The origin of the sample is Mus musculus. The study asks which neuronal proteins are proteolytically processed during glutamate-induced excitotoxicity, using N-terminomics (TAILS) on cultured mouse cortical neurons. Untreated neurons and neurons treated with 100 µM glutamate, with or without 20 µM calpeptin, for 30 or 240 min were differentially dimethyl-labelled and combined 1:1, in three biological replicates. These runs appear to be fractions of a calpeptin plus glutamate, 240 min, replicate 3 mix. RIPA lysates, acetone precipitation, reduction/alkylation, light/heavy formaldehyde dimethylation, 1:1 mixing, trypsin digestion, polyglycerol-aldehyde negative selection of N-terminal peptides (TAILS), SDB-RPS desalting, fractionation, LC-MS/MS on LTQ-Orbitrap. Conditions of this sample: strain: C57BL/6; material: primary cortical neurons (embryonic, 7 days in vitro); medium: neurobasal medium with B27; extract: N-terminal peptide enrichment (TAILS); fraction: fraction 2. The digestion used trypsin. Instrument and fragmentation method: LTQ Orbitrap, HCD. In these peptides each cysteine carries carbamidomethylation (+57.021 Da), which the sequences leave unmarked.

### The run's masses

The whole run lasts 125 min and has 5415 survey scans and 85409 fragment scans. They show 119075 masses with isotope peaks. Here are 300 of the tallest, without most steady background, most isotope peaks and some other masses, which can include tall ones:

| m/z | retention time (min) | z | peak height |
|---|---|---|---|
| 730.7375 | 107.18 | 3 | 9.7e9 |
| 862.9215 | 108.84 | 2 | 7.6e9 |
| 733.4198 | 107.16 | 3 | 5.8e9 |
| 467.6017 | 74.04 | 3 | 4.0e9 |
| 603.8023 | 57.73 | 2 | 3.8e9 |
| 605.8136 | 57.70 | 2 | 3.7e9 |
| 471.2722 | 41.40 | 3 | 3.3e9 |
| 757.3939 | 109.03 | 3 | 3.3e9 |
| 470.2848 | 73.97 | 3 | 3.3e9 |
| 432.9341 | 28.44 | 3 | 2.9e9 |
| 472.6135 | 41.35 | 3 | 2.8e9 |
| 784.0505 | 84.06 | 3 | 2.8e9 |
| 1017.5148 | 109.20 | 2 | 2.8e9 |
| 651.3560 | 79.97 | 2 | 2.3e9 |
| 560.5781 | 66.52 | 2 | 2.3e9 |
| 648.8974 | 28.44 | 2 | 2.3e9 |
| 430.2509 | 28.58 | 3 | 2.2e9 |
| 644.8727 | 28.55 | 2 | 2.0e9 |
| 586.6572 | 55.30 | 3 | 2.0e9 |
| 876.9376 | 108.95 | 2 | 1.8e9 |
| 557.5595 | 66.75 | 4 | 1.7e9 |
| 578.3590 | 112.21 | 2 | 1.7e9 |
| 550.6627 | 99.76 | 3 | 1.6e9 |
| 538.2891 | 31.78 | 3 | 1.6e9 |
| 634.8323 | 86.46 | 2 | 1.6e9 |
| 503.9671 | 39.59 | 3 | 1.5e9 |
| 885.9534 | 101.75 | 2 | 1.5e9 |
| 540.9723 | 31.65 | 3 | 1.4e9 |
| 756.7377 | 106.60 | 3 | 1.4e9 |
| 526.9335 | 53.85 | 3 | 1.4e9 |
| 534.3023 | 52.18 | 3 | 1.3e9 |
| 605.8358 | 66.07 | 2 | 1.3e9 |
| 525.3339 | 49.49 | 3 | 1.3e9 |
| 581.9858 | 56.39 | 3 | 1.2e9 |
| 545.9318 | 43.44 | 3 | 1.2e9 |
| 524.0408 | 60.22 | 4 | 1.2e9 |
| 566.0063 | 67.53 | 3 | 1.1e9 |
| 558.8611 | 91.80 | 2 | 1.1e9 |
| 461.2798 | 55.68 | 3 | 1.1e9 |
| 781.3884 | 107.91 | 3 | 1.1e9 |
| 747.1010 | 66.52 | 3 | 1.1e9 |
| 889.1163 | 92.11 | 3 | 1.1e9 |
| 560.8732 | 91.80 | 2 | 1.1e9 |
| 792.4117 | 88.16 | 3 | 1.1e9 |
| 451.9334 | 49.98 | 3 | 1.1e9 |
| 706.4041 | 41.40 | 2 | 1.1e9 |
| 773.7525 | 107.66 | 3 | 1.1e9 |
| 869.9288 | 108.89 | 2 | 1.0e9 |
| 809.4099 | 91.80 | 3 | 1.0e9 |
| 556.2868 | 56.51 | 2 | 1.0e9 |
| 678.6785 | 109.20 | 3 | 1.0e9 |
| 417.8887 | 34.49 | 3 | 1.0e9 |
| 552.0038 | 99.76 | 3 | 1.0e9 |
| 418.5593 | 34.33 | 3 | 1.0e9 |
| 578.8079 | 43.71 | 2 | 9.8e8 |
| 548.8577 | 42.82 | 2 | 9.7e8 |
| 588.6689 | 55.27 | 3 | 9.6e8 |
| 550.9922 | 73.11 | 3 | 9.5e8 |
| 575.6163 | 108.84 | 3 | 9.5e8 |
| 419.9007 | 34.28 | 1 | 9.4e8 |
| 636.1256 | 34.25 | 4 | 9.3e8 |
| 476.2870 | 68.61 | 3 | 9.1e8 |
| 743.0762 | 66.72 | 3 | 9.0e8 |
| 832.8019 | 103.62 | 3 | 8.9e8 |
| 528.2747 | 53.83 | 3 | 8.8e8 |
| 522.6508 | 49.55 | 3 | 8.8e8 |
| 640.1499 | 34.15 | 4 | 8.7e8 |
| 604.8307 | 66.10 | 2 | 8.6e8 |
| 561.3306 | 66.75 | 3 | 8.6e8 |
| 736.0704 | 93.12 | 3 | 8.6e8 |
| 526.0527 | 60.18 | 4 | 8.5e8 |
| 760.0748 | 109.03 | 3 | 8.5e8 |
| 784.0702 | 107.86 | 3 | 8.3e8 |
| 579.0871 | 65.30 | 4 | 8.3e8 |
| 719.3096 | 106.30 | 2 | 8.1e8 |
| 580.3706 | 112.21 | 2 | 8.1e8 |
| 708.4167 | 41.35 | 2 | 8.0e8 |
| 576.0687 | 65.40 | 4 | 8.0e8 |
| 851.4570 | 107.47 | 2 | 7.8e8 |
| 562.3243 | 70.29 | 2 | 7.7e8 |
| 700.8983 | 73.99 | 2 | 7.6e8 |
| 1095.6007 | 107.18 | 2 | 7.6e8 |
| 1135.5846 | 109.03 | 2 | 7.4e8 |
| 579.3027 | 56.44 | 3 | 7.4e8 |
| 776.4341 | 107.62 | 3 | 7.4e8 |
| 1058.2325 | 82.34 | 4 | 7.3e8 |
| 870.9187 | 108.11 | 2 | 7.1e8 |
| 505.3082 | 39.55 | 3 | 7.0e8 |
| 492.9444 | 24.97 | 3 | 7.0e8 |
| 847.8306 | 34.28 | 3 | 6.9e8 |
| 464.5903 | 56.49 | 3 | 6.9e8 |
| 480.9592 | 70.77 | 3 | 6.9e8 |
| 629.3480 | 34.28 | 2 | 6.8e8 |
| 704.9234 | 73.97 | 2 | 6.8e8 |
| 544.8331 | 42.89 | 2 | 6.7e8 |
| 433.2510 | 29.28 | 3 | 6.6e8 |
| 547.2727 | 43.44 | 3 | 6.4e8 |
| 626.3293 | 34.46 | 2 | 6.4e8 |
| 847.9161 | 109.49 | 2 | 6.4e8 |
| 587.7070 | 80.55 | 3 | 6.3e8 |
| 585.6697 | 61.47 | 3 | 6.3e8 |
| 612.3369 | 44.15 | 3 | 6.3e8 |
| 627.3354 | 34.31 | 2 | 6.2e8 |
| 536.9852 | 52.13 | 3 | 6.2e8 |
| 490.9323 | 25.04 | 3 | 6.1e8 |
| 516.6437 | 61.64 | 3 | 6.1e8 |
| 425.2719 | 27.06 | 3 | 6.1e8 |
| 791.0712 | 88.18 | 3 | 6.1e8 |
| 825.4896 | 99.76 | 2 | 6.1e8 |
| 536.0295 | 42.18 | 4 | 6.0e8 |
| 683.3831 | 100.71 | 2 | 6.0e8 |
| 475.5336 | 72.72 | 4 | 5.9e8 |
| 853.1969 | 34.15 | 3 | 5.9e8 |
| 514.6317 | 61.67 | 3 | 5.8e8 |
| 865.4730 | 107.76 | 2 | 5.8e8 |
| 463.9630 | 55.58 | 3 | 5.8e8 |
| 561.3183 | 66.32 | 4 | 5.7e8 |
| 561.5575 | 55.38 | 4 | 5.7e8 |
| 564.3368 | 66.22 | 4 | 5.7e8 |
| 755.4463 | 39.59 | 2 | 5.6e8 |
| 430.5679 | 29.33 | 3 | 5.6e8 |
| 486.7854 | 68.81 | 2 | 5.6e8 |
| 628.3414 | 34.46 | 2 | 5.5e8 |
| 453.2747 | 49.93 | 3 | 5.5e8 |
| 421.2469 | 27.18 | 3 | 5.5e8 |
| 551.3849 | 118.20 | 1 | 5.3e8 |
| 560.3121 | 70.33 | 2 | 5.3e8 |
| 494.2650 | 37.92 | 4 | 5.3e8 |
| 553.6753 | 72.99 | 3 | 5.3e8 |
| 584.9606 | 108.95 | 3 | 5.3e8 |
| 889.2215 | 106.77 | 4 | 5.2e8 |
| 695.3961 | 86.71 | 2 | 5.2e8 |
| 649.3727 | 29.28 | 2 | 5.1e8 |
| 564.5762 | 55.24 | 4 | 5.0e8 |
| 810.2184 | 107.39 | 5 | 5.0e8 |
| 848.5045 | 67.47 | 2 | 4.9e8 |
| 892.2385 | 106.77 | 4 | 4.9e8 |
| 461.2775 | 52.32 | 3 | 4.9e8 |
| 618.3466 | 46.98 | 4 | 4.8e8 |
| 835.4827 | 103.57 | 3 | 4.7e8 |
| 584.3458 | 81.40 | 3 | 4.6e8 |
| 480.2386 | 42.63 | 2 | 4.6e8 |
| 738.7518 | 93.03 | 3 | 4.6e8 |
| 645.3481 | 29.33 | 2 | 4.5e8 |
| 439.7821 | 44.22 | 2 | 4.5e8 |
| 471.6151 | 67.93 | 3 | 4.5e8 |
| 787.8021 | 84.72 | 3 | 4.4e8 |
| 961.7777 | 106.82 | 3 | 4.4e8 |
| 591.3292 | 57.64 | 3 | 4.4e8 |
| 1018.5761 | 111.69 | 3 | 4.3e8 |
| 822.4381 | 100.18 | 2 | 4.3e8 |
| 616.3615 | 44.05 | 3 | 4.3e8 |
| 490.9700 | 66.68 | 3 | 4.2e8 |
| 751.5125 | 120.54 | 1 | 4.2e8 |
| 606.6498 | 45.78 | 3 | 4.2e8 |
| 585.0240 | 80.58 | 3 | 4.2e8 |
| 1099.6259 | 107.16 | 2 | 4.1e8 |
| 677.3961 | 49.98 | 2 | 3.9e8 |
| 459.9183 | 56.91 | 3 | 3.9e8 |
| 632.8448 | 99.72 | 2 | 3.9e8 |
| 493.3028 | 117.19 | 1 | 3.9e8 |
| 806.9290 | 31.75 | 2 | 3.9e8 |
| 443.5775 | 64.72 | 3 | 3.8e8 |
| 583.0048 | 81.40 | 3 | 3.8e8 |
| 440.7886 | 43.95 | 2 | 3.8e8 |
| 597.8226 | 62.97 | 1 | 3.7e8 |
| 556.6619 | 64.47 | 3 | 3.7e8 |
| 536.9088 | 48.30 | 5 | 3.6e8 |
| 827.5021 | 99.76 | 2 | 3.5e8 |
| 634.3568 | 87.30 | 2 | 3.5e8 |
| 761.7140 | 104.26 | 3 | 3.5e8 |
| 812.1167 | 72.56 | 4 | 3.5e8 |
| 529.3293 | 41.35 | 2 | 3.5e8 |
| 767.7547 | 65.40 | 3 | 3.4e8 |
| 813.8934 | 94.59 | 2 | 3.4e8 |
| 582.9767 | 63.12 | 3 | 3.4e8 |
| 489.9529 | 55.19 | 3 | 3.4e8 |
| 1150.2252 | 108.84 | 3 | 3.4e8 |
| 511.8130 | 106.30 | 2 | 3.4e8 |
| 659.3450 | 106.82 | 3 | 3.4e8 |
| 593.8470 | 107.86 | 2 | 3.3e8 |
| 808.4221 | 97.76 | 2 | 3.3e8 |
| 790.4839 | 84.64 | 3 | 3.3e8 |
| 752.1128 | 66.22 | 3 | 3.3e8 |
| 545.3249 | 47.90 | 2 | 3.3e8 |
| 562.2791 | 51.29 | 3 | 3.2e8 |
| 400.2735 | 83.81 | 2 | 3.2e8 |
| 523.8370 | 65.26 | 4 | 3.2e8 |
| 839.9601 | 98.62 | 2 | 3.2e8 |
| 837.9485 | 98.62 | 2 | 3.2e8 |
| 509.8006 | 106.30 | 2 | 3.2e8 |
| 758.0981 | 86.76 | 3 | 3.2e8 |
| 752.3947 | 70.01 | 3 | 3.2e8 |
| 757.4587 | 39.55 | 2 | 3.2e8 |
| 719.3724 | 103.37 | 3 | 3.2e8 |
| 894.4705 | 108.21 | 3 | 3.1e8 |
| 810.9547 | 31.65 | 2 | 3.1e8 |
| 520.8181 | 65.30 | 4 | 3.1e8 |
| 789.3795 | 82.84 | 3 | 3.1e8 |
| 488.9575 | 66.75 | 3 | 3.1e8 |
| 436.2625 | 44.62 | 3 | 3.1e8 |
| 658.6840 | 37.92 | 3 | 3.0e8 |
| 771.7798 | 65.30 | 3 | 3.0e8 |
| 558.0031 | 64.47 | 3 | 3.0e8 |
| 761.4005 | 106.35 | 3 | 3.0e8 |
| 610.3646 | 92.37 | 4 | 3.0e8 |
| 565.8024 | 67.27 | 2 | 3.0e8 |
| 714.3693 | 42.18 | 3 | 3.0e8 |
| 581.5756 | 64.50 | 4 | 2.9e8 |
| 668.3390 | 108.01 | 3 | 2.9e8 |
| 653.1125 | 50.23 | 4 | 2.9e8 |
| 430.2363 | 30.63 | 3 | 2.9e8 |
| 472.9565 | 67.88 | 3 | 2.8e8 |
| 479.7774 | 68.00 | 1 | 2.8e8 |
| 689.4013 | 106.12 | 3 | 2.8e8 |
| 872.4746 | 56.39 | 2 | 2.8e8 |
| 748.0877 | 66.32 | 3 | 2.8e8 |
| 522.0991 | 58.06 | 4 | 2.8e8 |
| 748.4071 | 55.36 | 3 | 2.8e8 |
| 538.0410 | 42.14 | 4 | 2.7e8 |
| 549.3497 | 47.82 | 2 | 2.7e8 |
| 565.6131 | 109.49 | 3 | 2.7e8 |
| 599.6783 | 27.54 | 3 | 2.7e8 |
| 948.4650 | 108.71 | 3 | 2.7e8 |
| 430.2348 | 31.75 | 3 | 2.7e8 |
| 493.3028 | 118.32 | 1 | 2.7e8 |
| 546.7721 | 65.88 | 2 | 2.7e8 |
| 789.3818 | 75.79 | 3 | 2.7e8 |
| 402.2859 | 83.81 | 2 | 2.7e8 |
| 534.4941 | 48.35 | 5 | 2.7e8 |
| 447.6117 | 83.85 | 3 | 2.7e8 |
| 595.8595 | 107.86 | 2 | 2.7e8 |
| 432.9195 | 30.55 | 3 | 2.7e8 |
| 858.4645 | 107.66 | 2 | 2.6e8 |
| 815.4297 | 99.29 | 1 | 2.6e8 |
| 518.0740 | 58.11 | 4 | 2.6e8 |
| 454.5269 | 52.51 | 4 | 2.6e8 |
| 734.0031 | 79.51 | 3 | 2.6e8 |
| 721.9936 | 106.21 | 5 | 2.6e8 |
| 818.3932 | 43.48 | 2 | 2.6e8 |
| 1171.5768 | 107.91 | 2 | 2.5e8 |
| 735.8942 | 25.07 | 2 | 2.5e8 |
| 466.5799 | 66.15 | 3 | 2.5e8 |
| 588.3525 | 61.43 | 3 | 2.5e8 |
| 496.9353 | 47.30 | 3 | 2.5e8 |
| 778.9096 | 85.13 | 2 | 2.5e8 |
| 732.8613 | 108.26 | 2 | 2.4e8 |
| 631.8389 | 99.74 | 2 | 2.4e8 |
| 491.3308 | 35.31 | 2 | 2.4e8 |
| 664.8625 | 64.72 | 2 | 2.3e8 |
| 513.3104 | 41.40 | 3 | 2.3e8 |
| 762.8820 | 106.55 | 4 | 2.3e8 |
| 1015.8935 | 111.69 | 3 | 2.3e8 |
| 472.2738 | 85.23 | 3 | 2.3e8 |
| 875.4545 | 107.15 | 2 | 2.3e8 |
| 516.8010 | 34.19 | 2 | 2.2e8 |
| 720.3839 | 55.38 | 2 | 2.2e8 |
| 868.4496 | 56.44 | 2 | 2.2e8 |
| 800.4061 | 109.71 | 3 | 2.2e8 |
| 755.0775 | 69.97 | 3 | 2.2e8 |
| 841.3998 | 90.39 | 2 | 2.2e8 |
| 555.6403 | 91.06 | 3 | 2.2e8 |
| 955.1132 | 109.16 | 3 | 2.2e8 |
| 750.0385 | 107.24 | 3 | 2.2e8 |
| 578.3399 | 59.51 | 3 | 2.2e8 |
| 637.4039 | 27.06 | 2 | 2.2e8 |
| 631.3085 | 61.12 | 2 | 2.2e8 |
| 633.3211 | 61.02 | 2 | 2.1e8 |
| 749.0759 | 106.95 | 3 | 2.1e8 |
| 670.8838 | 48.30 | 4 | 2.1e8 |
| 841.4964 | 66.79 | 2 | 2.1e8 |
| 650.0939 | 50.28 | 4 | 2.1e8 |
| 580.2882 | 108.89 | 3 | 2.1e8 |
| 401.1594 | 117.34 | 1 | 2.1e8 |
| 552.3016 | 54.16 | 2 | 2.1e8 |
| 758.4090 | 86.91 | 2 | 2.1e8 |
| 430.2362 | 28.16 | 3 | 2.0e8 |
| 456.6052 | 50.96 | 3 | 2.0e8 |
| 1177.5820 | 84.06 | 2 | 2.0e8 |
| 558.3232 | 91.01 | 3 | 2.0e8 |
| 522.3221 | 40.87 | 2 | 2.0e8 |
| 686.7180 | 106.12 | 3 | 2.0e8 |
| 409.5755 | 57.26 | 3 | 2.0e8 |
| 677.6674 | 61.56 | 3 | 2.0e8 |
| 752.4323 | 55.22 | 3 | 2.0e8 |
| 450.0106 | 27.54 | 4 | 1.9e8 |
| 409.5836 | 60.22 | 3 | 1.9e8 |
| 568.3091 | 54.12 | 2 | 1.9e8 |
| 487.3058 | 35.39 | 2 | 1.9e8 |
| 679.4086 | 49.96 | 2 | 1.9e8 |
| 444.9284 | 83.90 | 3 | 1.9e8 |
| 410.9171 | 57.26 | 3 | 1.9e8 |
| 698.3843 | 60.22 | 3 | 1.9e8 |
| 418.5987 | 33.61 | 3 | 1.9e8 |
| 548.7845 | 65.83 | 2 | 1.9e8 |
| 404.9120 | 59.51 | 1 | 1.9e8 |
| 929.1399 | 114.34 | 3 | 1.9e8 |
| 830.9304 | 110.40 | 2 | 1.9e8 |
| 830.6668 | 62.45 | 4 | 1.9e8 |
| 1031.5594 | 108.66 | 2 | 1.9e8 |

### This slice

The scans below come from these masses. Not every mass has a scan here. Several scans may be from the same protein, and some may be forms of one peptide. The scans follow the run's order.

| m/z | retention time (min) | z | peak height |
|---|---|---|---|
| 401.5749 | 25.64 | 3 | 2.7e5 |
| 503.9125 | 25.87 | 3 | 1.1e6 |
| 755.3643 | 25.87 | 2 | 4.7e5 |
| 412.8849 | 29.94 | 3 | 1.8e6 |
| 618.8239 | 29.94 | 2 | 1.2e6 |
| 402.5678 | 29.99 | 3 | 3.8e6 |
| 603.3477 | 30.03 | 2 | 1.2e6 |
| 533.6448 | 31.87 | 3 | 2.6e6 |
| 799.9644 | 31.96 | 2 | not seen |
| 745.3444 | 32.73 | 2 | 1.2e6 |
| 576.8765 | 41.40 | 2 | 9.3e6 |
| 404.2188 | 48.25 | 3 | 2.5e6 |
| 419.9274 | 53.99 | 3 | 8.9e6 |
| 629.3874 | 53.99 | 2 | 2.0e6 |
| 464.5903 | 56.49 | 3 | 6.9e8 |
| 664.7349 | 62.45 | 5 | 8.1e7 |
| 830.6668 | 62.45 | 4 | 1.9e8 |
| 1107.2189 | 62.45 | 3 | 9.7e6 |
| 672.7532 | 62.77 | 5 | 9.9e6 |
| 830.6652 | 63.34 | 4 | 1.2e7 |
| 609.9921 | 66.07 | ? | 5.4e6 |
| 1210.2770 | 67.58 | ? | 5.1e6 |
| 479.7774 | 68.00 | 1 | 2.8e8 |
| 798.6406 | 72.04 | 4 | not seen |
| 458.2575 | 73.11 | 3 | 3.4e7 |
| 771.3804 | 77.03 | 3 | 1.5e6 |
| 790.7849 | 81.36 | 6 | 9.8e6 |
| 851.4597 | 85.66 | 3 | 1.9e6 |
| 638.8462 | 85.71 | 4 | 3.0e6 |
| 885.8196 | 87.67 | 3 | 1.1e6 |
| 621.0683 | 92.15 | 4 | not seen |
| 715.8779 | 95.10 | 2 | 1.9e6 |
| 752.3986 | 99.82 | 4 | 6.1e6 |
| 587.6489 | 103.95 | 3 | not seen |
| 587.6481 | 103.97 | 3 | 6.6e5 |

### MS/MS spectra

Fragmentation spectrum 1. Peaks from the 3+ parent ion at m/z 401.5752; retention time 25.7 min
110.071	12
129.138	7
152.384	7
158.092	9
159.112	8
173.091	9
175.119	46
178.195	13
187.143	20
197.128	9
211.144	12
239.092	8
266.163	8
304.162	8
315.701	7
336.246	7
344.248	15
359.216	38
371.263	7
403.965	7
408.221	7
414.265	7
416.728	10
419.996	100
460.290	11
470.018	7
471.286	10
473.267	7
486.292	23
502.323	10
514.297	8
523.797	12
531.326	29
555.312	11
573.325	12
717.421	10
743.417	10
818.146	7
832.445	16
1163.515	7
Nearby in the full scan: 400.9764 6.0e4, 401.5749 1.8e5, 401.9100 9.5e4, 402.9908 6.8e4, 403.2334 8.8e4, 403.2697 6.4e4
Best candidate: K(+28.03)TLDSVAK(+28.03)ER, strong
Protein: Prelamin-A/C (Lmna, P48678)
Peak assignments: y1 175.119 | y6^2+ 359.216 | y4 531.326 | b4 486.292 | y7 832.445 | b5 573.325 | y9^2+ 523.797 | b5-H2O 555.312 | y3 460.290 | y6 717.421 | y7^2+ 416.728 | b7 743.417 | y1-NH3 158.092 | y4-NH3 514.297 | y4^2+ 266.163 | y2 304.162 | y5^2+ 315.701 | b3 371.263 | y8^2+ 473.267 | y7-NH3^2+ 408.221 | a1 129.138

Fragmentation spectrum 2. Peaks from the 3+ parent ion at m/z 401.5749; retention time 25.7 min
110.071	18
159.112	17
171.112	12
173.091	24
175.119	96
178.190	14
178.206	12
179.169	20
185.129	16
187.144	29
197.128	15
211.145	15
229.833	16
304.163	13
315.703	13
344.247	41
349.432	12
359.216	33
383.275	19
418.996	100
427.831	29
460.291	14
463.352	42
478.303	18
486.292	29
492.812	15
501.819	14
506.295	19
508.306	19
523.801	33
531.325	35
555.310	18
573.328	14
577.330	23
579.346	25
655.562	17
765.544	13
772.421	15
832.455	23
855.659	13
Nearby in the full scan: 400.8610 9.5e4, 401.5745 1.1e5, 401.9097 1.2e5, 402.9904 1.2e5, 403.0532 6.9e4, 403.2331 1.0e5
Same precursor as scan 1 and at about the same time. Shared peaks include scan 1's y1, y2, y3, y4, y5^2+, y6^2+, y7 and y9^2+.
Best candidate: K(+28.03)TLDSVAK(+28.03)ER, strong
Protein: Prelamin-A/C (Lmna, P48678)
Peak assignments: y1 175.119 | y4 531.325 | y6^2+ 359.216 | y9^2+ 523.801 | b4 486.292 | y7 832.455 | b9-NH3^2+ 506.295 | b5-H2O 555.310 | y3 460.291 | b5 573.328 | y2 304.163 | y5^2+ 315.703

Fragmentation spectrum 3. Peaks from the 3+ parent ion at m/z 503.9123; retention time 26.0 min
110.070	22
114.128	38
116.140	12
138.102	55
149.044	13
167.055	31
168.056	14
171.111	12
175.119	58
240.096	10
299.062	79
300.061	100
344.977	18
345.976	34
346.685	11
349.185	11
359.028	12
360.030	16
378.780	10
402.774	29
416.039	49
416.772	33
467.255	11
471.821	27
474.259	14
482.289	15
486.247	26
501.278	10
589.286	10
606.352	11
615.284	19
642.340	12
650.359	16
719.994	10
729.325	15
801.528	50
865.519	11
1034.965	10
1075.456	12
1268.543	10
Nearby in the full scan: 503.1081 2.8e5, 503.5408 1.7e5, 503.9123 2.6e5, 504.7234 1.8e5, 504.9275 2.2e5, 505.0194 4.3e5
Best candidate: (+28.03)-HVAVTNMNEHSSR, strong
Protein: Kinesin-1 heavy chain (Kif5b, Q61768) (or a close relative)
Peak assignments: y1 175.119 | a1 138.102 | y4 486.247 | immonium H 110.070 | y5 615.284 | b6 650.359 | y6 729.325 | y9 1075.456 | y3 349.185

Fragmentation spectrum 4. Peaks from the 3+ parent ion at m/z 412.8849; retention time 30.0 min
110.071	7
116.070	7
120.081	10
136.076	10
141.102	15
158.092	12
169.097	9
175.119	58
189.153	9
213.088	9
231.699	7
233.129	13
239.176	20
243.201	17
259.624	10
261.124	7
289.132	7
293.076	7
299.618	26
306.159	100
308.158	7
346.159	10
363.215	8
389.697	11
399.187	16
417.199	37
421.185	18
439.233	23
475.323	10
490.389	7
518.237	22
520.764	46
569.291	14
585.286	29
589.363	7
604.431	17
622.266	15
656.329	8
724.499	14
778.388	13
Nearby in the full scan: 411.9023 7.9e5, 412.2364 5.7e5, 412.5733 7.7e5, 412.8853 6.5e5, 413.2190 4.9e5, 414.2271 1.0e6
Best candidate: VPYVK(+28.03)GCTER, strong
Protein: Kinesin-1 heavy chain (Kif5b, Q61768) (or a close relative)
Peak assignments: y1 175.119 | y8^2+ 520.764 | y7^2+ 439.233 | y5 622.266 | y9^2+ 569.291 | y6 778.388 | y1-NH3 158.092 | y6^2+ 389.697 | immonium Y 136.076

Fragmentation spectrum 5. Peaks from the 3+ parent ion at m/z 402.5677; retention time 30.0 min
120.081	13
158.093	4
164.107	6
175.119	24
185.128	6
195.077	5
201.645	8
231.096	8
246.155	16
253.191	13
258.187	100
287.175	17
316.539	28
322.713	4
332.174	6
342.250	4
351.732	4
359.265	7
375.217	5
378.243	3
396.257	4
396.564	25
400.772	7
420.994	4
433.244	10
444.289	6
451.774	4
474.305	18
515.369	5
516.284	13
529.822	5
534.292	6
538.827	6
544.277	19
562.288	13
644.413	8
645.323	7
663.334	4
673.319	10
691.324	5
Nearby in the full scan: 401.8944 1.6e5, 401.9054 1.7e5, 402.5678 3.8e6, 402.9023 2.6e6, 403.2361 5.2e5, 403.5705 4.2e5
Best candidate: EEFK(+28.03)ELK(+28.03)AR, strong
Protein: Prelamin-A/C (Lmna, P48678)
Peak assignments: y4^2+ 258.187 | y7^3+ 316.539 | parent-H2O^3+ 396.564 | y1 175.119 | b4-H2O 544.277 | y7^2+ 474.305 | y2 246.155 | b4 562.288 | b8^2+ 516.284 | immonium F 120.081 | int(EFK(+28.03)) 433.244 | b5-H2O 673.319 | y5 644.413 | y3^2+ 201.645 | a2 231.096 | y6^2+ 400.772 | a4 534.292 | y8^2+ 538.827 | b5 691.324 | y8-H2O^2+ 529.822 | y4 515.369 | y1-NH3 158.093 | a5 663.334 | y5^2+ 322.713

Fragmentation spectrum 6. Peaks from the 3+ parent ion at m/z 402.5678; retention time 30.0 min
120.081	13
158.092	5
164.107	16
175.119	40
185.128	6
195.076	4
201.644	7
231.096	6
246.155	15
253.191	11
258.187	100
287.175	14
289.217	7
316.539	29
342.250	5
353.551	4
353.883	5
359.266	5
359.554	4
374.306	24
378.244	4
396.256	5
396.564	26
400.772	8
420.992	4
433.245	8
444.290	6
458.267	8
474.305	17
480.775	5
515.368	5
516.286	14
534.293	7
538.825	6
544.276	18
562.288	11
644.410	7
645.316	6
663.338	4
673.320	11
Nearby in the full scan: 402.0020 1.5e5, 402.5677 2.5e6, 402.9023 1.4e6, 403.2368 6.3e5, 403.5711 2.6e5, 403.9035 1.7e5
The same precursor as scan 5 and at about the same time. The peaks in common include that scan's y3^2+, y4, y4^2+, y5, y6^2+, y7^2+, y7^3+ and y8^2+.
Best candidate: EEFK(+28.03)ELK(+28.03)AR, strong
Protein: Prelamin-A/C (Lmna, P48678)
Peak assignments: y4^2+ 258.187 | y1 175.119 | y7^3+ 316.539 | parent-H2O^3+ 396.564 | b4-H2O 544.276 | y7^2+ 474.305 | y2 246.155 | b8^2+ 516.286 | immonium F 120.081 | b4 562.288 | b5-H2O 673.320 | int(EFK(+28.03)) 433.245 | y6^2+ 400.772 | y5 644.410 | y3^2+ 201.644 | a4 534.293 | a2 231.096 | y8^2+ 538.825 | b7^2+ 480.775 | y4 515.368 | y1-NH3 158.092 | y8^3+ 359.554

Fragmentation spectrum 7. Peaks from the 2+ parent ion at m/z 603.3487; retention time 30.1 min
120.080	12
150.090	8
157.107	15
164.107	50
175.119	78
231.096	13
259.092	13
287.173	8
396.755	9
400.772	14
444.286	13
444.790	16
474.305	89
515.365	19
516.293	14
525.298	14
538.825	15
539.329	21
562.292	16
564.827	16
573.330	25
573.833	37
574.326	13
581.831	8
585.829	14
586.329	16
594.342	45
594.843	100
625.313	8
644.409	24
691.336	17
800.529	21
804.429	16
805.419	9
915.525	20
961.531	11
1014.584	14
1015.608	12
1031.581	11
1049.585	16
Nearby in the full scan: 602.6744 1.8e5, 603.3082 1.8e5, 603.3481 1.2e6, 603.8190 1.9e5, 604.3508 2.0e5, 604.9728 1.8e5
The same neutral mass as scan 6, in a different charge state and at about the same time. Shared peaks include scan 6's b4, b8^2+, y1, y4, y5, y6^2+, y7^2+ and y8^2+.
Best candidate: EEFK(+28.03)ELK(+28.03)AR, strong
Protein: Prelamin-A/C (Lmna, P48678)
Peak assignments: parent-NH3^2+ 594.843 | y7^2+ 474.305 | y1 175.119 | parent-H2O^2+ 594.342 | y5 644.409 | y6 800.529 | y4 515.365 | b5 691.336 | b4 562.292 | b6 804.429 | y8^2+ 538.825 | y1-H2O 157.107 | y6^2+ 400.772 | b8^2+ 516.293 | a2 231.096 | b2 259.092 | immonium F 120.080 | b8 1031.581

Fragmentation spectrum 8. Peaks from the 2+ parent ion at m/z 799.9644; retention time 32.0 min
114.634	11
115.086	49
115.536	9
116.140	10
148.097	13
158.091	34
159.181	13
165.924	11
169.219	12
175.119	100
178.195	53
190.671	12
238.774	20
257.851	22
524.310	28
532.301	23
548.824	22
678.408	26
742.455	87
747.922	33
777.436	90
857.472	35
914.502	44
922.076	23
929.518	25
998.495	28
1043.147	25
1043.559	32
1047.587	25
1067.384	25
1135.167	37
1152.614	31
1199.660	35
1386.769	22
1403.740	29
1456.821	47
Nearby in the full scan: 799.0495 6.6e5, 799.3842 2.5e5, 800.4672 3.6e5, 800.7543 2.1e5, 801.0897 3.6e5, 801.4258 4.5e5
Best candidate: (+28.03)-NTK(+28.03)K(+28.03)EGDLLAAQAR, strong
Protein: Prelamin-A/C (Lmna, P48678)
Peak assignments: y1 175.119 | b6 742.455 | a1 115.086 | y13 1456.821 | y9 914.502 | y11 1199.660 | b7 857.472 | y1-NH3 158.091 | y10 1043.559 | y12^2+ 678.408

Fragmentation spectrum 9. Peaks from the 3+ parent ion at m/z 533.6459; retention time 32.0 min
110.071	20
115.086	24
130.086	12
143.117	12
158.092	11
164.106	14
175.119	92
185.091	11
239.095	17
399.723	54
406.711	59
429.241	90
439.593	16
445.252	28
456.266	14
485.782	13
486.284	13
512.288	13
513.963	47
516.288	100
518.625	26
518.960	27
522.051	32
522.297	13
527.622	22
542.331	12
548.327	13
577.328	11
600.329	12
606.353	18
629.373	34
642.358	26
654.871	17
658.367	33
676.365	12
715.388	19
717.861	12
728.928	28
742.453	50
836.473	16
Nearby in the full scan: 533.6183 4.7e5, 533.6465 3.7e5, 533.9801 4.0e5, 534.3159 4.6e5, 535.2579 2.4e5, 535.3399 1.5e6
Best candidate: (+28.03)-NTK(+28.03)K(+28.03)EGDLLAAQAR, strong
Protein: Prelamin-A/C (Lmna, P48678)
Peak assignments: y5 516.288 | y1 175.119 | b7^2+ 429.241 | b6 742.453 | y6 629.373 | y13^2+ 728.928 | y4 445.252 | a1 115.086 | y13^3+ 486.284 | b8^2+ 485.782 | y1-NH3 158.092

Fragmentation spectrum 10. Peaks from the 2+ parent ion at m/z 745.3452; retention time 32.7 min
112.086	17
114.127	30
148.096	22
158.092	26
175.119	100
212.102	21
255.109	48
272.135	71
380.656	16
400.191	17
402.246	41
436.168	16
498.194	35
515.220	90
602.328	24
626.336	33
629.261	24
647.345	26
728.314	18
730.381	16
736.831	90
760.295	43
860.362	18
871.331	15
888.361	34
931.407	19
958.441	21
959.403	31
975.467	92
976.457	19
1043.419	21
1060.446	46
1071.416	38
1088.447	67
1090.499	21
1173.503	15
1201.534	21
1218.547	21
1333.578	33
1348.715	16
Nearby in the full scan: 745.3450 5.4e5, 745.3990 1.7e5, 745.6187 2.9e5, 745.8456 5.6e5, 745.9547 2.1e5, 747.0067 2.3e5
Best candidate: RDQDNMQAELNR, very strong
Protein: Kinesin-1 heavy chain (Kif5b, Q61768)
Peak assignments: y1 175.119 | y8 975.467 | b4 515.220 | parent-NH3^2+ 736.831 | b2 272.135 | b9 1088.447 | b2-NH3 255.109 | a9 1060.446 | b6 760.295 | y3 402.246 | b9-NH3 1071.416 | b4-NH3 498.194 | b7 888.361 | y11 1333.578 | b8 959.403 | y1-NH3 158.092 | y5 602.328 | b5 629.261 | y8-NH3 958.441 | y10 1218.547 | y9 1090.499 | b10 1201.534 | a8 931.407 | a7 860.362 | immonium R-NH3 112.086 | b3 400.191 | b6^2+ 380.656 | y6 730.381 | b7-NH3^2+ 436.168 | b7-NH3 871.331

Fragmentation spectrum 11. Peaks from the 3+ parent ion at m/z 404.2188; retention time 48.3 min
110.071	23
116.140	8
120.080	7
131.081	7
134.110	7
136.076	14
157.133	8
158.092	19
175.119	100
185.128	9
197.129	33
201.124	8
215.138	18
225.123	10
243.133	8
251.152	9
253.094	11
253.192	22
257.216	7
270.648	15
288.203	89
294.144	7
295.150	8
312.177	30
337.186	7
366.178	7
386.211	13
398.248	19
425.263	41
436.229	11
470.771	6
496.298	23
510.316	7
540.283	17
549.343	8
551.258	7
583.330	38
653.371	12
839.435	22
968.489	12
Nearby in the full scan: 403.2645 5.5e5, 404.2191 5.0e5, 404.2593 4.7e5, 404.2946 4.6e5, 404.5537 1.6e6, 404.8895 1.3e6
Best candidate: (+28.03)-TLEGELHDLR, strong
Protein: Prelamin-A/C (Lmna, P48678)
Peak assignments: y1 175.119 | y2 288.203 | immonium H 110.071 | y7 839.435 | y1-NH3 158.092 | int(LE-CO) 215.138 | y4 540.283 | y4^2+ 270.648 | y5 653.371 | y8 968.489 | int(HD) 253.094 | int(LE-H2O) 225.123 | int(LH) 251.152 | int(LE) 243.133 | int(LHD) 366.178

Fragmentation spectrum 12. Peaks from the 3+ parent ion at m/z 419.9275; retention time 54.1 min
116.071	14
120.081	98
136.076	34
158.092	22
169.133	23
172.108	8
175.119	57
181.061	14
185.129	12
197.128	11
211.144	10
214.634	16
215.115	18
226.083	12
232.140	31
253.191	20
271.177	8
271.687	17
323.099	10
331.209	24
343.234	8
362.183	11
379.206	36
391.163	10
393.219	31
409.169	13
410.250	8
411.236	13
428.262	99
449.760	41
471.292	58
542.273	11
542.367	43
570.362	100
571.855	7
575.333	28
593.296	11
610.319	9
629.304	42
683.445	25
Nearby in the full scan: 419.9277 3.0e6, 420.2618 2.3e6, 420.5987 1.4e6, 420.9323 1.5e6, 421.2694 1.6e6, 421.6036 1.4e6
Best candidate: (+28.03)-SAK(+28.03)AGVIFPVGR, strong
Protein: Core histone macro-H2A.1 (Macroh2a1, Q9QZQ8)
Peak assignments: b6 570.362 | y4 428.262 | immonium F 120.081 | b5 471.292 | y1 175.119 | a6 542.367 | y9-NH3^2+ 449.760 | y2 232.140 | y5 575.333 | b7 683.445 | y3 331.209 | int(PV-CO) 169.133 | y1-NH3 158.092 | y2-NH3 215.115 | y4^2+ 214.634 | b1 116.071 | y4-NH3 411.236 | int(PV) 197.128 | y4-H2O 410.250 | b3 343.234 | y11^2+ 571.855

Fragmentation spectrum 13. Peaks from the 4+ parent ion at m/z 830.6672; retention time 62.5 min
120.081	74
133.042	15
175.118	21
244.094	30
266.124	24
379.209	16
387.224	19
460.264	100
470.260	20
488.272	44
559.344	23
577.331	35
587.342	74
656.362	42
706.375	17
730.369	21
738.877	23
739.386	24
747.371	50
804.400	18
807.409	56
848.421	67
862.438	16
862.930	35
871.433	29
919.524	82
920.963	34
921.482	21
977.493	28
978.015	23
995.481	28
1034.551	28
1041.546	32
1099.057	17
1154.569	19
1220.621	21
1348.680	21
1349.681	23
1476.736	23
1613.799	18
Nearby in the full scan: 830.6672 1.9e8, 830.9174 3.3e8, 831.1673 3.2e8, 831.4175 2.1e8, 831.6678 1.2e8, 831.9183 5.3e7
Best candidate: K(+28.03)TETVCTFQDGALVQHQQWDGK(+28.03)ESTITR, moderate; or (+28.03)-KTETVCTFQDGALVQHQQWDGK(+28.03)ESTITR, very weak
The doubt is over which residue is modified.
Protein: Fatty acid-binding protein 5 (Fabp5, Q05816)
Peak assignments for the first candidate: y8^2+ 460.264 | y8 919.524 | immonium F 120.081 | b5 587.342 | b7 848.421 | y13^2+ 807.409 | b6 747.371 | b4 488.272 | y14-NH3^2+ 862.930 | y5 577.331 | y15^2+ 920.963 | y18^2+ 1041.546 | int(QD) 244.094 | y14^2+ 871.433 | y9 1034.551 | y16^2+ 977.493 | b8 995.481 | int(QH) 266.124 | y12^2+ 738.877 | y12 1476.736 | y11 13C 1349.681 | a5 559.344 | y12-NH3^2+ 730.369 | y10 1220.621 | y1 175.118 | y11 1348.680 | b4-H2O 470.260 | y20-NH3^2+ 1154.569 | b3 387.224 | y13 1613.799 | y6 706.375 | y19^2+ 1099.057 | y14-H2O^2+ 862.438 | immonium C(cam) 133.042

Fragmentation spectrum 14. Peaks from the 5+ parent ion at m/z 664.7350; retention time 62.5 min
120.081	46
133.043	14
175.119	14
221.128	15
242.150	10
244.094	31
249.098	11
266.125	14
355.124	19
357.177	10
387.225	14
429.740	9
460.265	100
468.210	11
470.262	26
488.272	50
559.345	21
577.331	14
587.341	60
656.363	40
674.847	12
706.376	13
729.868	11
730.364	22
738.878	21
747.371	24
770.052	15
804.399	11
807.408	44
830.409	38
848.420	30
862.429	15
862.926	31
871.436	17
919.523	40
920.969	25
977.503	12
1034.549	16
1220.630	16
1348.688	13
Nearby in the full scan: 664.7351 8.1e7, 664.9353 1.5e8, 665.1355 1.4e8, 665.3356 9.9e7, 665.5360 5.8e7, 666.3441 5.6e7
Best candidate: K(+28.03)TETVCTFQDGALVQHQQWDGK(+28.03)ESTITR, moderate; or (+28.03)-KTETVCTFQDGALVQHQQWDGK(+28.03)ESTITR, very weak
The doubt is over which residue is modified.
Protein: Fatty acid-binding protein 5 (Fabp5, Q05816)
Peak assignments for the first candidate: y8^2+ 460.265 | b5 587.341 | b4 488.272 | immonium F 120.081 | y13^2+ 807.408 | y8 919.523 | b7-H2O 830.409 | y14-NH3^2+ 862.926 | int(QD) 244.094 | b7 848.420 | b4-H2O 470.262 | y15^2+ 920.969 | b6 747.371 | y12-NH3^2+ 730.364 | y12^2+ 738.878 | a5 559.345 | y14^2+ 871.436 | y9 1034.549 | y10 1220.630 | y14-H2O^2+ 862.429 | y5 577.331 | int(QH) 266.125 | immonium C(cam) 133.043 | y1 175.119 | b3 387.225 | y6 706.376 | y11 1348.688 | y11^2+ 674.847 | y12-H2O^2+ 729.868 | int(DGAL) 357.177 | int(GAL) 242.150

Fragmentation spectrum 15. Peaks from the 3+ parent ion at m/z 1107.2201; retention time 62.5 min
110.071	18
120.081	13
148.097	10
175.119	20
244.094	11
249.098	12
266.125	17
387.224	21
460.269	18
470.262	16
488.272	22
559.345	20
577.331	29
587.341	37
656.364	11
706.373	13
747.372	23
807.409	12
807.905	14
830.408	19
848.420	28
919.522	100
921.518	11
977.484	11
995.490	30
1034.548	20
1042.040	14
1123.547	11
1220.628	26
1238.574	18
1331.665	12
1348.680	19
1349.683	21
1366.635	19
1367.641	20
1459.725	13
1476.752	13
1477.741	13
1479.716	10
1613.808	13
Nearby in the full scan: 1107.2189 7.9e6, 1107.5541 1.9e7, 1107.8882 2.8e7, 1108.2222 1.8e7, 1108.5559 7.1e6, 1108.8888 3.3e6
Best candidate: K(+28.03)TETVCTFQDGALVQHQQWDGK(+28.03)ESTITR, moderate; or (+28.03)-KTETVCTFQDGALVQHQQWDGK(+28.03)ESTITR, very weak
The doubt is over which residue is modified.
Protein: Fatty acid-binding protein 5 (Fabp5, Q05816)
Peak assignments for the first candidate: y8 919.522 | b5 587.341 | b8 995.490 | y5 577.331 | b7 848.420 | y10 1220.628 | b6 747.372 | b4 488.272 | b3 387.224 | y11 13C 1349.683 | a5 559.345 | y9 1034.548 | y1 175.119 | b12 13C 1367.641 | y11 1348.680 | b7-H2O 830.408 | b12 1366.635 | immonium H 110.071 | y8^2+ 460.269 | b10 1238.574 | int(QH) 266.125 | b4-H2O 470.262 | y13^2+ 13C 807.905 | y12-NH3 1459.725 | immonium F 120.081 | y6 706.373 | y13 1613.808 | y12 1476.752 | y13^2+ 807.409 | y11-NH3 1331.665 | b8-H2O 977.484 | int(QD) 244.094 | b9 1123.547 | b13 1479.716

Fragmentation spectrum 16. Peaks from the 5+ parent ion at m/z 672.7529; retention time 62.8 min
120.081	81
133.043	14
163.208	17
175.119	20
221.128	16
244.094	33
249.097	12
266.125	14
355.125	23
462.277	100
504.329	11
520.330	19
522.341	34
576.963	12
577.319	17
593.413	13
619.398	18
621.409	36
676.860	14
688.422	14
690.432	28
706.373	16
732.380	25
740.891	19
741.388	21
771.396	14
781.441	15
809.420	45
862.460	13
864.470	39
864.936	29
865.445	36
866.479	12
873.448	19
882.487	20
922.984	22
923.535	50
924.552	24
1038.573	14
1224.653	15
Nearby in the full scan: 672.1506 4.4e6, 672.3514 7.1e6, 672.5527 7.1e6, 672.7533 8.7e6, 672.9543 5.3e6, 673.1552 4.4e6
Best candidate: (+32.06)-K(+32.06)TETVCTFQDGALVQHQQWDGK(+32.06)ESTITR, weak
Protein: Fatty acid-binding protein 5 (Fabp5, Q05816), if the peptide is right
Peak assignments: y8^2+ 462.277 | immonium F 120.081 | y13^2+ 809.420 | y14-NH3^2+ 13C 865.445 | int(QD) 244.094 | y14-NH3^2+ 864.936 | y12-NH3^2+ 732.380 | y15^2+ 922.984 | y12^2+ 13C 741.388 | y1 175.119 | y14^2+ 873.448 | y12^2+ 740.891 | y6 706.373 | y10 1224.653 | y11^2+ 676.860 | immonium C(cam) 133.043 | int(QH) 266.125 | y9 1038.573

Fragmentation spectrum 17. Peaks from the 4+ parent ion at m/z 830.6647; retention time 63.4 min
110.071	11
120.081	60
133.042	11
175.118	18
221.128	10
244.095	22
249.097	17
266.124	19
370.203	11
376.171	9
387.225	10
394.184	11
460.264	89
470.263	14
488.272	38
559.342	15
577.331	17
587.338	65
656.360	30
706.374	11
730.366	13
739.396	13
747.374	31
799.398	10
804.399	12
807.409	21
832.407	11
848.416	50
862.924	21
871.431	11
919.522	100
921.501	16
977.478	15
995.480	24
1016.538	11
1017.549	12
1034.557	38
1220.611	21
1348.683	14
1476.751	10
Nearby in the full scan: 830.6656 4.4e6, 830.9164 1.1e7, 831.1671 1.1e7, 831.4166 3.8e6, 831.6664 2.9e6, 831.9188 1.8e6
Best candidate: K(+28.03)TETVCTFQDGALVQHQQWDGK(+28.03)ESTITR, weak; or (+28.03)-KTETVCTFQDGALVQHQQWDGK(+28.03)ESTITR, weak
The doubt is over which residue is modified.
Protein: Fatty acid-binding protein 5 (Fabp5, Q05816)
Peak assignments for the first candidate: y8 919.522 | y8^2+ 460.264 | b5 587.338 | immonium F 120.081 | b7 848.416 | y9 1034.557 | b4 488.272 | b6 747.374 | b8 995.480 | int(QD) 244.095 | y10 1220.611 | y14-NH3^2+ 862.924 | y13^2+ 807.409 | int(QH) 266.124 | y1 175.118 | y5 577.331 | a5 559.342 | b8-H2O 977.478 | b4-H2O 470.263 | y11 1348.683 | y12-NH3^2+ 730.366 | y9-H2O 13C 1017.549 | immonium H 110.071 | y6 706.374 | y9-H2O 1016.538 | int(QHQ) 394.184 | b3-NH3 370.203 | y14^2+ 871.431 | immonium C(cam) 133.042 | y12 1476.751 | b3 387.225

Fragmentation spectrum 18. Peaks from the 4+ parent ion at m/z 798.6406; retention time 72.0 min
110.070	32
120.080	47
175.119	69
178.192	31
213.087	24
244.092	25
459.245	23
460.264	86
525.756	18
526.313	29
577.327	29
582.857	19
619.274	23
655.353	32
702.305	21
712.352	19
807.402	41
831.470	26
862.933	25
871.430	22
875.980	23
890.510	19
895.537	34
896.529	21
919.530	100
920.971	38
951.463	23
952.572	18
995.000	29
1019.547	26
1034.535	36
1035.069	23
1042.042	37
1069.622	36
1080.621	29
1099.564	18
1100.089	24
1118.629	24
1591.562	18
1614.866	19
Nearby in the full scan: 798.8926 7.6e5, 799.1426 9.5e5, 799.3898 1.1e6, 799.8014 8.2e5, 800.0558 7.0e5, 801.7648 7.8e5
Best candidate: (+28.03)-TETVCTFQDGALVQHQQWDGK(+28.03)ESTITR, weak
Protein: Fatty acid-binding protein 5 (Fabp5, Q05816), if the peptide is right
Peak assignments: y8 919.530 | y8^2+ 460.264 | y1 175.119 | immonium F 120.080 | y13^2+ 807.402 | y15^2+ 920.971 | y9 1034.535 | immonium H 110.070 | y5 577.327 | y14-NH3^2+ 862.933 | int(QD) 244.092 | b5 619.274 | b4 459.245 | y14^2+ 871.430 | b6-H2O 702.305

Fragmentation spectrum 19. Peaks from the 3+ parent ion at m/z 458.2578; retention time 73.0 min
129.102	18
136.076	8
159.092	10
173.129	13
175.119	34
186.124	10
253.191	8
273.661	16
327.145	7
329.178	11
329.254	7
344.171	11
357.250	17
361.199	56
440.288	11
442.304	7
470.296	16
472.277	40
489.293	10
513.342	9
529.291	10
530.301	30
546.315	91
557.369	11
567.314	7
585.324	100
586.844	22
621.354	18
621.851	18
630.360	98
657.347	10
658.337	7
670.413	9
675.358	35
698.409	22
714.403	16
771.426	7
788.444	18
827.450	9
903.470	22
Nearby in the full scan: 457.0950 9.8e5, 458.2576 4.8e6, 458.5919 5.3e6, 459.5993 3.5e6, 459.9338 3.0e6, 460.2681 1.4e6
Best candidate: no reliable match

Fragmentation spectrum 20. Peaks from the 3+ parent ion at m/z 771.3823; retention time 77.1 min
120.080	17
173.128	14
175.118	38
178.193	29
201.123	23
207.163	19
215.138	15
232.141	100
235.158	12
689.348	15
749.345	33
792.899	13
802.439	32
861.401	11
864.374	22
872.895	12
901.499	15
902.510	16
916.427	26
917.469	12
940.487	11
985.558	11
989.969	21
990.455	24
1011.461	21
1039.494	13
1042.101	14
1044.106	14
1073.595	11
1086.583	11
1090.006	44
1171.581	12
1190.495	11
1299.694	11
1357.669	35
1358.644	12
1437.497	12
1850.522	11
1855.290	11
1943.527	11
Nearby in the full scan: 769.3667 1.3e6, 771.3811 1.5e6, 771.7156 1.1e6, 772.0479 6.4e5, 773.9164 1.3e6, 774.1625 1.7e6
Best candidate: (+32.06)-TTVFSCNLGEK(+32.06)FDETTADGR, strong
Protein: Fatty acid-binding protein 5 (Fabp5, Q05816)
Peak assignments: y2 232.141 | y19^2+ 1090.006 | y1 175.118 | y12 1357.669 | y7 749.345 | y16^2+ 916.427 | int(TV) 201.123 | y8 864.374 | y17^2+ 989.969 | a2 207.163 | immonium F 120.080 | int(TV-CO) 173.128 | y14^2+ 792.899 | y18^2+ 1039.494 | b2 235.158 | y10 1171.581 | y15^2+ 872.895

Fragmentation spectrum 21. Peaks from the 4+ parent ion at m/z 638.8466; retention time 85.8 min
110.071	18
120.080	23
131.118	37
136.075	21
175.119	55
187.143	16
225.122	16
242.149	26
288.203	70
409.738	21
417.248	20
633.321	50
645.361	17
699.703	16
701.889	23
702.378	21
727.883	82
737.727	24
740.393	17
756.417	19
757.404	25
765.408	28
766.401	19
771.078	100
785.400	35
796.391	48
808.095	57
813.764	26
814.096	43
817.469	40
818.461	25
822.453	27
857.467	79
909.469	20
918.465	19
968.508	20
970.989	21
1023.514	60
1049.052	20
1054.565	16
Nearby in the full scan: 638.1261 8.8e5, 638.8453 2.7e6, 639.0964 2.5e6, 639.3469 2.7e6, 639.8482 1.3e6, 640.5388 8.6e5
Best candidate: LQTLK(+28.03)EELDFQK(+28.03)NIYSEELR, strong
Protein: Prelamin-A/C (Lmna, P48678)
Peak assignments: y18^3+ 771.078 | y11^2+ 727.883 | y2 288.203 | y8 1023.514 | y1 175.119 | y5 633.321 | y6 796.391 | y19^3+ 13C 814.096 | y12^2+ 785.400 | b13^2+ 822.453 | b2 242.149 | y19^3+ 813.764 | immonium F 120.080 | immonium Y 136.075 | y15^2+ 970.989 | y3 417.248 | y16^2+ 1049.052 | y7 909.469 | b12-H2O^2+ 756.417 | y16^3+ 699.703 | b2-NH3 225.122

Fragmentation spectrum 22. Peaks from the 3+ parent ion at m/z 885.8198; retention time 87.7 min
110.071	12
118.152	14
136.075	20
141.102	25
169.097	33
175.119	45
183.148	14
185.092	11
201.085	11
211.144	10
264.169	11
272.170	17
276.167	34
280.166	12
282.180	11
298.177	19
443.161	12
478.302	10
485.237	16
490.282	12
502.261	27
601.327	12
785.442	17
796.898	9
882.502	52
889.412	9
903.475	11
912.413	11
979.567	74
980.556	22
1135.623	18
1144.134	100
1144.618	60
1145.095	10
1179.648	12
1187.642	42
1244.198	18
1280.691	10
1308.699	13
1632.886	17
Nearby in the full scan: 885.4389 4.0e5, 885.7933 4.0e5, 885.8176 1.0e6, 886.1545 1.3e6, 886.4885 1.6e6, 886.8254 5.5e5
Best candidate: APLSPSLNSRPSPISATPPALVPETR, strong
Protein: F-box only protein 42 (Fbxo42, Q6PDJ6)
Peak assignments: y22^2+ 1144.134 | y9 979.567 | y8 882.502 | y1 175.119 | y23^2+ 1187.642 | y2 276.167 | b2 169.097 | y4 502.261 | a2 141.102 | int(PLS) 298.177 | y24^2+ 1244.198 | y22-NH3^2+ 1135.623 | y7 785.442 | y16 1632.886 | y4-NH3 485.237 | int(PL-CO) 183.148 | y5 601.327 | int(PLS-H2O) 280.166 | y9^2+ 490.282 | int(SP) 185.092 | b3-H2O 264.169 | b3 282.180 | int(PL) 211.144 | int(PPALV) 478.302

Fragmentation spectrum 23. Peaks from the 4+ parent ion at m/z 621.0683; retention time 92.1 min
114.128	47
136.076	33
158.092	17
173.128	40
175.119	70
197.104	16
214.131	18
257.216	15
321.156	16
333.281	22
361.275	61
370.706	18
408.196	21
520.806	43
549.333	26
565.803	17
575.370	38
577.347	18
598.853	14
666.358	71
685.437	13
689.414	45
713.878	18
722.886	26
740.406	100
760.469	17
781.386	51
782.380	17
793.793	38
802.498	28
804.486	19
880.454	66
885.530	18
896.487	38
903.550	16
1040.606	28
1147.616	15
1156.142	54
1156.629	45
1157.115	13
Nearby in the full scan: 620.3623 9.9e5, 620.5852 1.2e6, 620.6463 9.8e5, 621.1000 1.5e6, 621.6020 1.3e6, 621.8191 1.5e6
Best candidate: no peptide assigned

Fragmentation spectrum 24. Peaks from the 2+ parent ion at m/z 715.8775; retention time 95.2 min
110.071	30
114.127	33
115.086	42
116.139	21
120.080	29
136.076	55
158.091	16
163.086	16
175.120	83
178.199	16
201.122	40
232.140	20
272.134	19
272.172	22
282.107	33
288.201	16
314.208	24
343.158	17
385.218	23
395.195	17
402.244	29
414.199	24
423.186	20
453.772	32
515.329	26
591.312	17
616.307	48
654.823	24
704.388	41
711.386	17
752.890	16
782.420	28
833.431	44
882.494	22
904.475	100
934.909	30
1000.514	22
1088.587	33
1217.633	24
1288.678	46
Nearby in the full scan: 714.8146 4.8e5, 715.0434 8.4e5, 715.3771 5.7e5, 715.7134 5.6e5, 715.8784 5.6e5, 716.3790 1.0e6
Best candidate: (+28.03)-NAEALAELSESLR, strong
Protein: Probable E3 ubiquitin-protein ligase IRF2BPL (Irf2bpl, Q8K3X4)
Peak assignments: y8 904.475 | y1 175.120 | y12 1288.678 | y7 833.431 | a1 115.086 | y6 704.388 | int(LS) 201.122 | y10 1088.587 | b4 414.199 | y11 1217.633 | y9-NH3 1000.514 | b3 343.158 | y5 591.312 | y2 288.201 | y1-NH3 158.091

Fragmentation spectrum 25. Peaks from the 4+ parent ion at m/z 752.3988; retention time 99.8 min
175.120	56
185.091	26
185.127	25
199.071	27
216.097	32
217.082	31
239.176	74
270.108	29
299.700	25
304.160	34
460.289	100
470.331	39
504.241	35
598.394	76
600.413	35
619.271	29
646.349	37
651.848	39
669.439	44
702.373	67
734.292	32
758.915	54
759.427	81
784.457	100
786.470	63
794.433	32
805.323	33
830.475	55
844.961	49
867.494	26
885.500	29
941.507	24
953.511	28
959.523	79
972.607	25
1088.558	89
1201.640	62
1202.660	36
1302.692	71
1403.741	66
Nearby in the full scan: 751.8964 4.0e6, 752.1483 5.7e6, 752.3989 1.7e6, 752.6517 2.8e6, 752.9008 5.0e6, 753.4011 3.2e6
Best candidate: AGLSLGSISSSSVRDLASHFERSSLTLAR with an M+2 precursor, moderate
Protein: Sorbin and SH3 domain-containing protein 1 (Sorbs1, Q62417), if the peptide is right
Peak assignments: y4 460.289 | y27^3+ 959.523 | b14 1302.692 | y12^2+ 702.373 | y12 1403.741 | y22-NH3^2+ 1201.640 | y1 175.120 | b18^2+ 844.961 | b14^2+ 651.848 | y14^2+ 794.433

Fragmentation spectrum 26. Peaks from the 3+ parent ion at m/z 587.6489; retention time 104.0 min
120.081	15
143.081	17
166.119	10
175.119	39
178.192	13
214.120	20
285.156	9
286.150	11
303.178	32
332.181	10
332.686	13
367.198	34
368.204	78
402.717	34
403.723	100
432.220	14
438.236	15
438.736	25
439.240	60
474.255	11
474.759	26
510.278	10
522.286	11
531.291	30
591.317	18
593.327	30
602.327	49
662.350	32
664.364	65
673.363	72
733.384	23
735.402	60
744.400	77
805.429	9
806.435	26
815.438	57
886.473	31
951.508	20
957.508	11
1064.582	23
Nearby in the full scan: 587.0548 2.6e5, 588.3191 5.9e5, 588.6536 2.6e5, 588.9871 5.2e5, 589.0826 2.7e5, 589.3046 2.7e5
Best candidate: (+28.03)-YGLSAAAAAAAAAAAVEQR, strong
Protein: Probable E3 ubiquitin-protein ligase IRF2BPL (Irf2bpl, Q8K3X4)
Peak assignments: y7 744.400 | y6 673.363 | y8 815.438 | y5 602.327 | y1 175.119 | b7 662.350 | y2 303.178 | y9 886.473 | y4 531.291 | b8 733.384 | int(AAA) 214.120 | b6 591.317 | int(AA) 143.081 | y3 432.220 | y10 957.508 | y2-NH3 286.150 | int(AAAA) 285.156

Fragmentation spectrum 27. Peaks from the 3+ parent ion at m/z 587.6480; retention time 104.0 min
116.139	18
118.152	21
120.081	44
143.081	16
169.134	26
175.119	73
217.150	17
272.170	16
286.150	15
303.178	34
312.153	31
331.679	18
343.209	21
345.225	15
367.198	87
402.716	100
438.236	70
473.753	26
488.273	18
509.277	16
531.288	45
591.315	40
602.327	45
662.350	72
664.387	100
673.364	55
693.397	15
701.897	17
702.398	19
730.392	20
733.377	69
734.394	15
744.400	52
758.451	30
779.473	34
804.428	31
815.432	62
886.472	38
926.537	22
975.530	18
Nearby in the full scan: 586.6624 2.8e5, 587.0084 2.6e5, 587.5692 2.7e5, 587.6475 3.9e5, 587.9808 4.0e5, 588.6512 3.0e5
Same precursor as scan 26 and at about the same time. Shared peaks include that scan's y1, y2, y4, y5, y6, y7, y8 and y9.
Best candidate: (+28.03)-YGLSAAAAAAAAAAAVEQR, strong
Protein: Probable E3 ubiquitin-protein ligase IRF2BPL (Irf2bpl, Q8K3X4)
Peak assignments: y1 175.119 | b7 662.350 | y8 815.432 | y6 673.364 | y7 744.400 | y4 531.288 | y5 602.327 | b6 591.315 | y9 886.472 | y2 303.178 | b9 804.428 | int(AA) 143.081 | y2-NH3 286.150

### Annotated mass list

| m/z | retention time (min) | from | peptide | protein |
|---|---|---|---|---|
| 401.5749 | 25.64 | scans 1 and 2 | K(+28.03)TLDSVAK(+28.03)ER | Lmna |
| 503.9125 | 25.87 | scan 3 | (+28.03)-HVAVTNMNEHSSR | Kif5b (or a close relative) |
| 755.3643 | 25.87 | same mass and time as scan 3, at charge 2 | (+28.03)-HVAVTNMNEHSSR | Kif5b (or a close relative) |
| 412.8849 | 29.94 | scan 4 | VPYVK(+28.03)GCTER | Kif5b (or a close relative) |
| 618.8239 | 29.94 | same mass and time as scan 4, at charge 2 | VPYVK(+28.03)GCTER | Kif5b (or a close relative) |
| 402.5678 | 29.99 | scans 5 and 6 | EEFK(+28.03)ELK(+28.03)AR | Lmna |
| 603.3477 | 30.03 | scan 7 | EEFK(+28.03)ELK(+28.03)AR | Lmna |
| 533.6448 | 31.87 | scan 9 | (+28.03)-NTK(+28.03)K(+28.03)EGDLLAAQAR | Lmna |
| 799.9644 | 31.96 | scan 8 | (+28.03)-NTK(+28.03)K(+28.03)EGDLLAAQAR | Lmna |
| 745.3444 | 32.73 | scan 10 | RDQDNMQAELNR | Kif5b |
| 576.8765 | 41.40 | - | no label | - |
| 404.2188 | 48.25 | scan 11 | (+28.03)-TLEGELHDLR | Lmna |
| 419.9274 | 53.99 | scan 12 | (+28.03)-SAK(+28.03)AGVIFPVGR | Macroh2a1 |
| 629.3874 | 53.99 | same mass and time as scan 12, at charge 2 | (+28.03)-SAK(+28.03)AGVIFPVGR | Macroh2a1 |
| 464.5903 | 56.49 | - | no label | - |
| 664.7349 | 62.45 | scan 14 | K(+28.03)TETVCTFQDGALVQHQQWDGK(+28.03)ESTITR (site uncertain) | Fabp5 |
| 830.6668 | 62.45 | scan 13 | K(+28.03)TETVCTFQDGALVQHQQWDGK(+28.03)ESTITR (site uncertain) | Fabp5 |
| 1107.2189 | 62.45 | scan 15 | K(+28.03)TETVCTFQDGALVQHQQWDGK(+28.03)ESTITR (site uncertain) | Fabp5 |
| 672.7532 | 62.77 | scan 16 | (+32.06)-K(+32.06)TETVCTFQDGALVQHQQWDGK(+32.06)ESTITR (only a guess) | Fabp5, if the peptide is right |
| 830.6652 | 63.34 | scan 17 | K(+28.03)TETVCTFQDGALVQHQQWDGK(+28.03)ESTITR (site uncertain) | Fabp5 |
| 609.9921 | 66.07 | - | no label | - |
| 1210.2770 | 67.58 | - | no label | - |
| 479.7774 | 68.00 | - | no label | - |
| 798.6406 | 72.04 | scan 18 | (+28.03)-TETVCTFQDGALVQHQQWDGK(+28.03)ESTITR (only a guess) | Fabp5, if the peptide is right |
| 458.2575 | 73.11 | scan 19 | no label | - |
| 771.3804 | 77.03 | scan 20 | (+32.06)-TTVFSCNLGEK(+32.06)FDETTADGR | Fabp5 |
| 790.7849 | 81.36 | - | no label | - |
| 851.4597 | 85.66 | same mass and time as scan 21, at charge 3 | LQTLK(+28.03)EELDFQK(+28.03)NIYSEELR | Lmna |
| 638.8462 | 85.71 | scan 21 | LQTLK(+28.03)EELDFQK(+28.03)NIYSEELR | Lmna |
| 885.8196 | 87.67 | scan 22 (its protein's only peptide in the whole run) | APLSPSLNSRPSPISATPPALVPETR | Fbxo42 (rests on one peptide) |
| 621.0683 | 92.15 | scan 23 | no label | - |
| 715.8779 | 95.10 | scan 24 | (+28.03)-NAEALAELSESLR | Irf2bpl |
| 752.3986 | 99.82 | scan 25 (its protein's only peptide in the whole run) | AGLSLGSISSSSVRDLASHFERSSLTLAR with an M+2 precursor (uncertain) | Sorbs1, if the peptide is right (rests on one peptide) |
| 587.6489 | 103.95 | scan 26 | (+28.03)-YGLSAAAAAAAAAAAVEQR | Irf2bpl |
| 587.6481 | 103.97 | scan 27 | (+28.03)-YGLSAAAAAAAAAAAVEQR | Irf2bpl |

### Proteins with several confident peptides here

- Scans 1, 2, 5, 6, 7, 8, 9, 11 and 21: 5 peptides of Prelamin-A/C (Lmna, P48678). These scans cover residues 90-99, 111-133, 157-166 and 197-216 of its 665 residues.
- Scans 3, 4 and 10: 3 peptides of Kinesin-1 heavy chain (Kif5b, Q61768). These scans cover residues 162-171, 191-203 and 465-476 of its 963 residues. 2 of the peptides could also come from a close relative.
- Scans 13, 14, 15, 17 and 20: 2 peptides of Fatty acid-binding protein 5 (Fabp5, Q05816). These scans cover residues 62-109 of its 135 residues. Scans 16 and 18 may belong here too.
- Scans 24, 26 and 27: 2 peptides of Probable E3 ubiquitin-protein ligase IRF2BPL (Irf2bpl, Q8K3X4). These scans cover residues 130-148 and 329-341 of its 775 residues.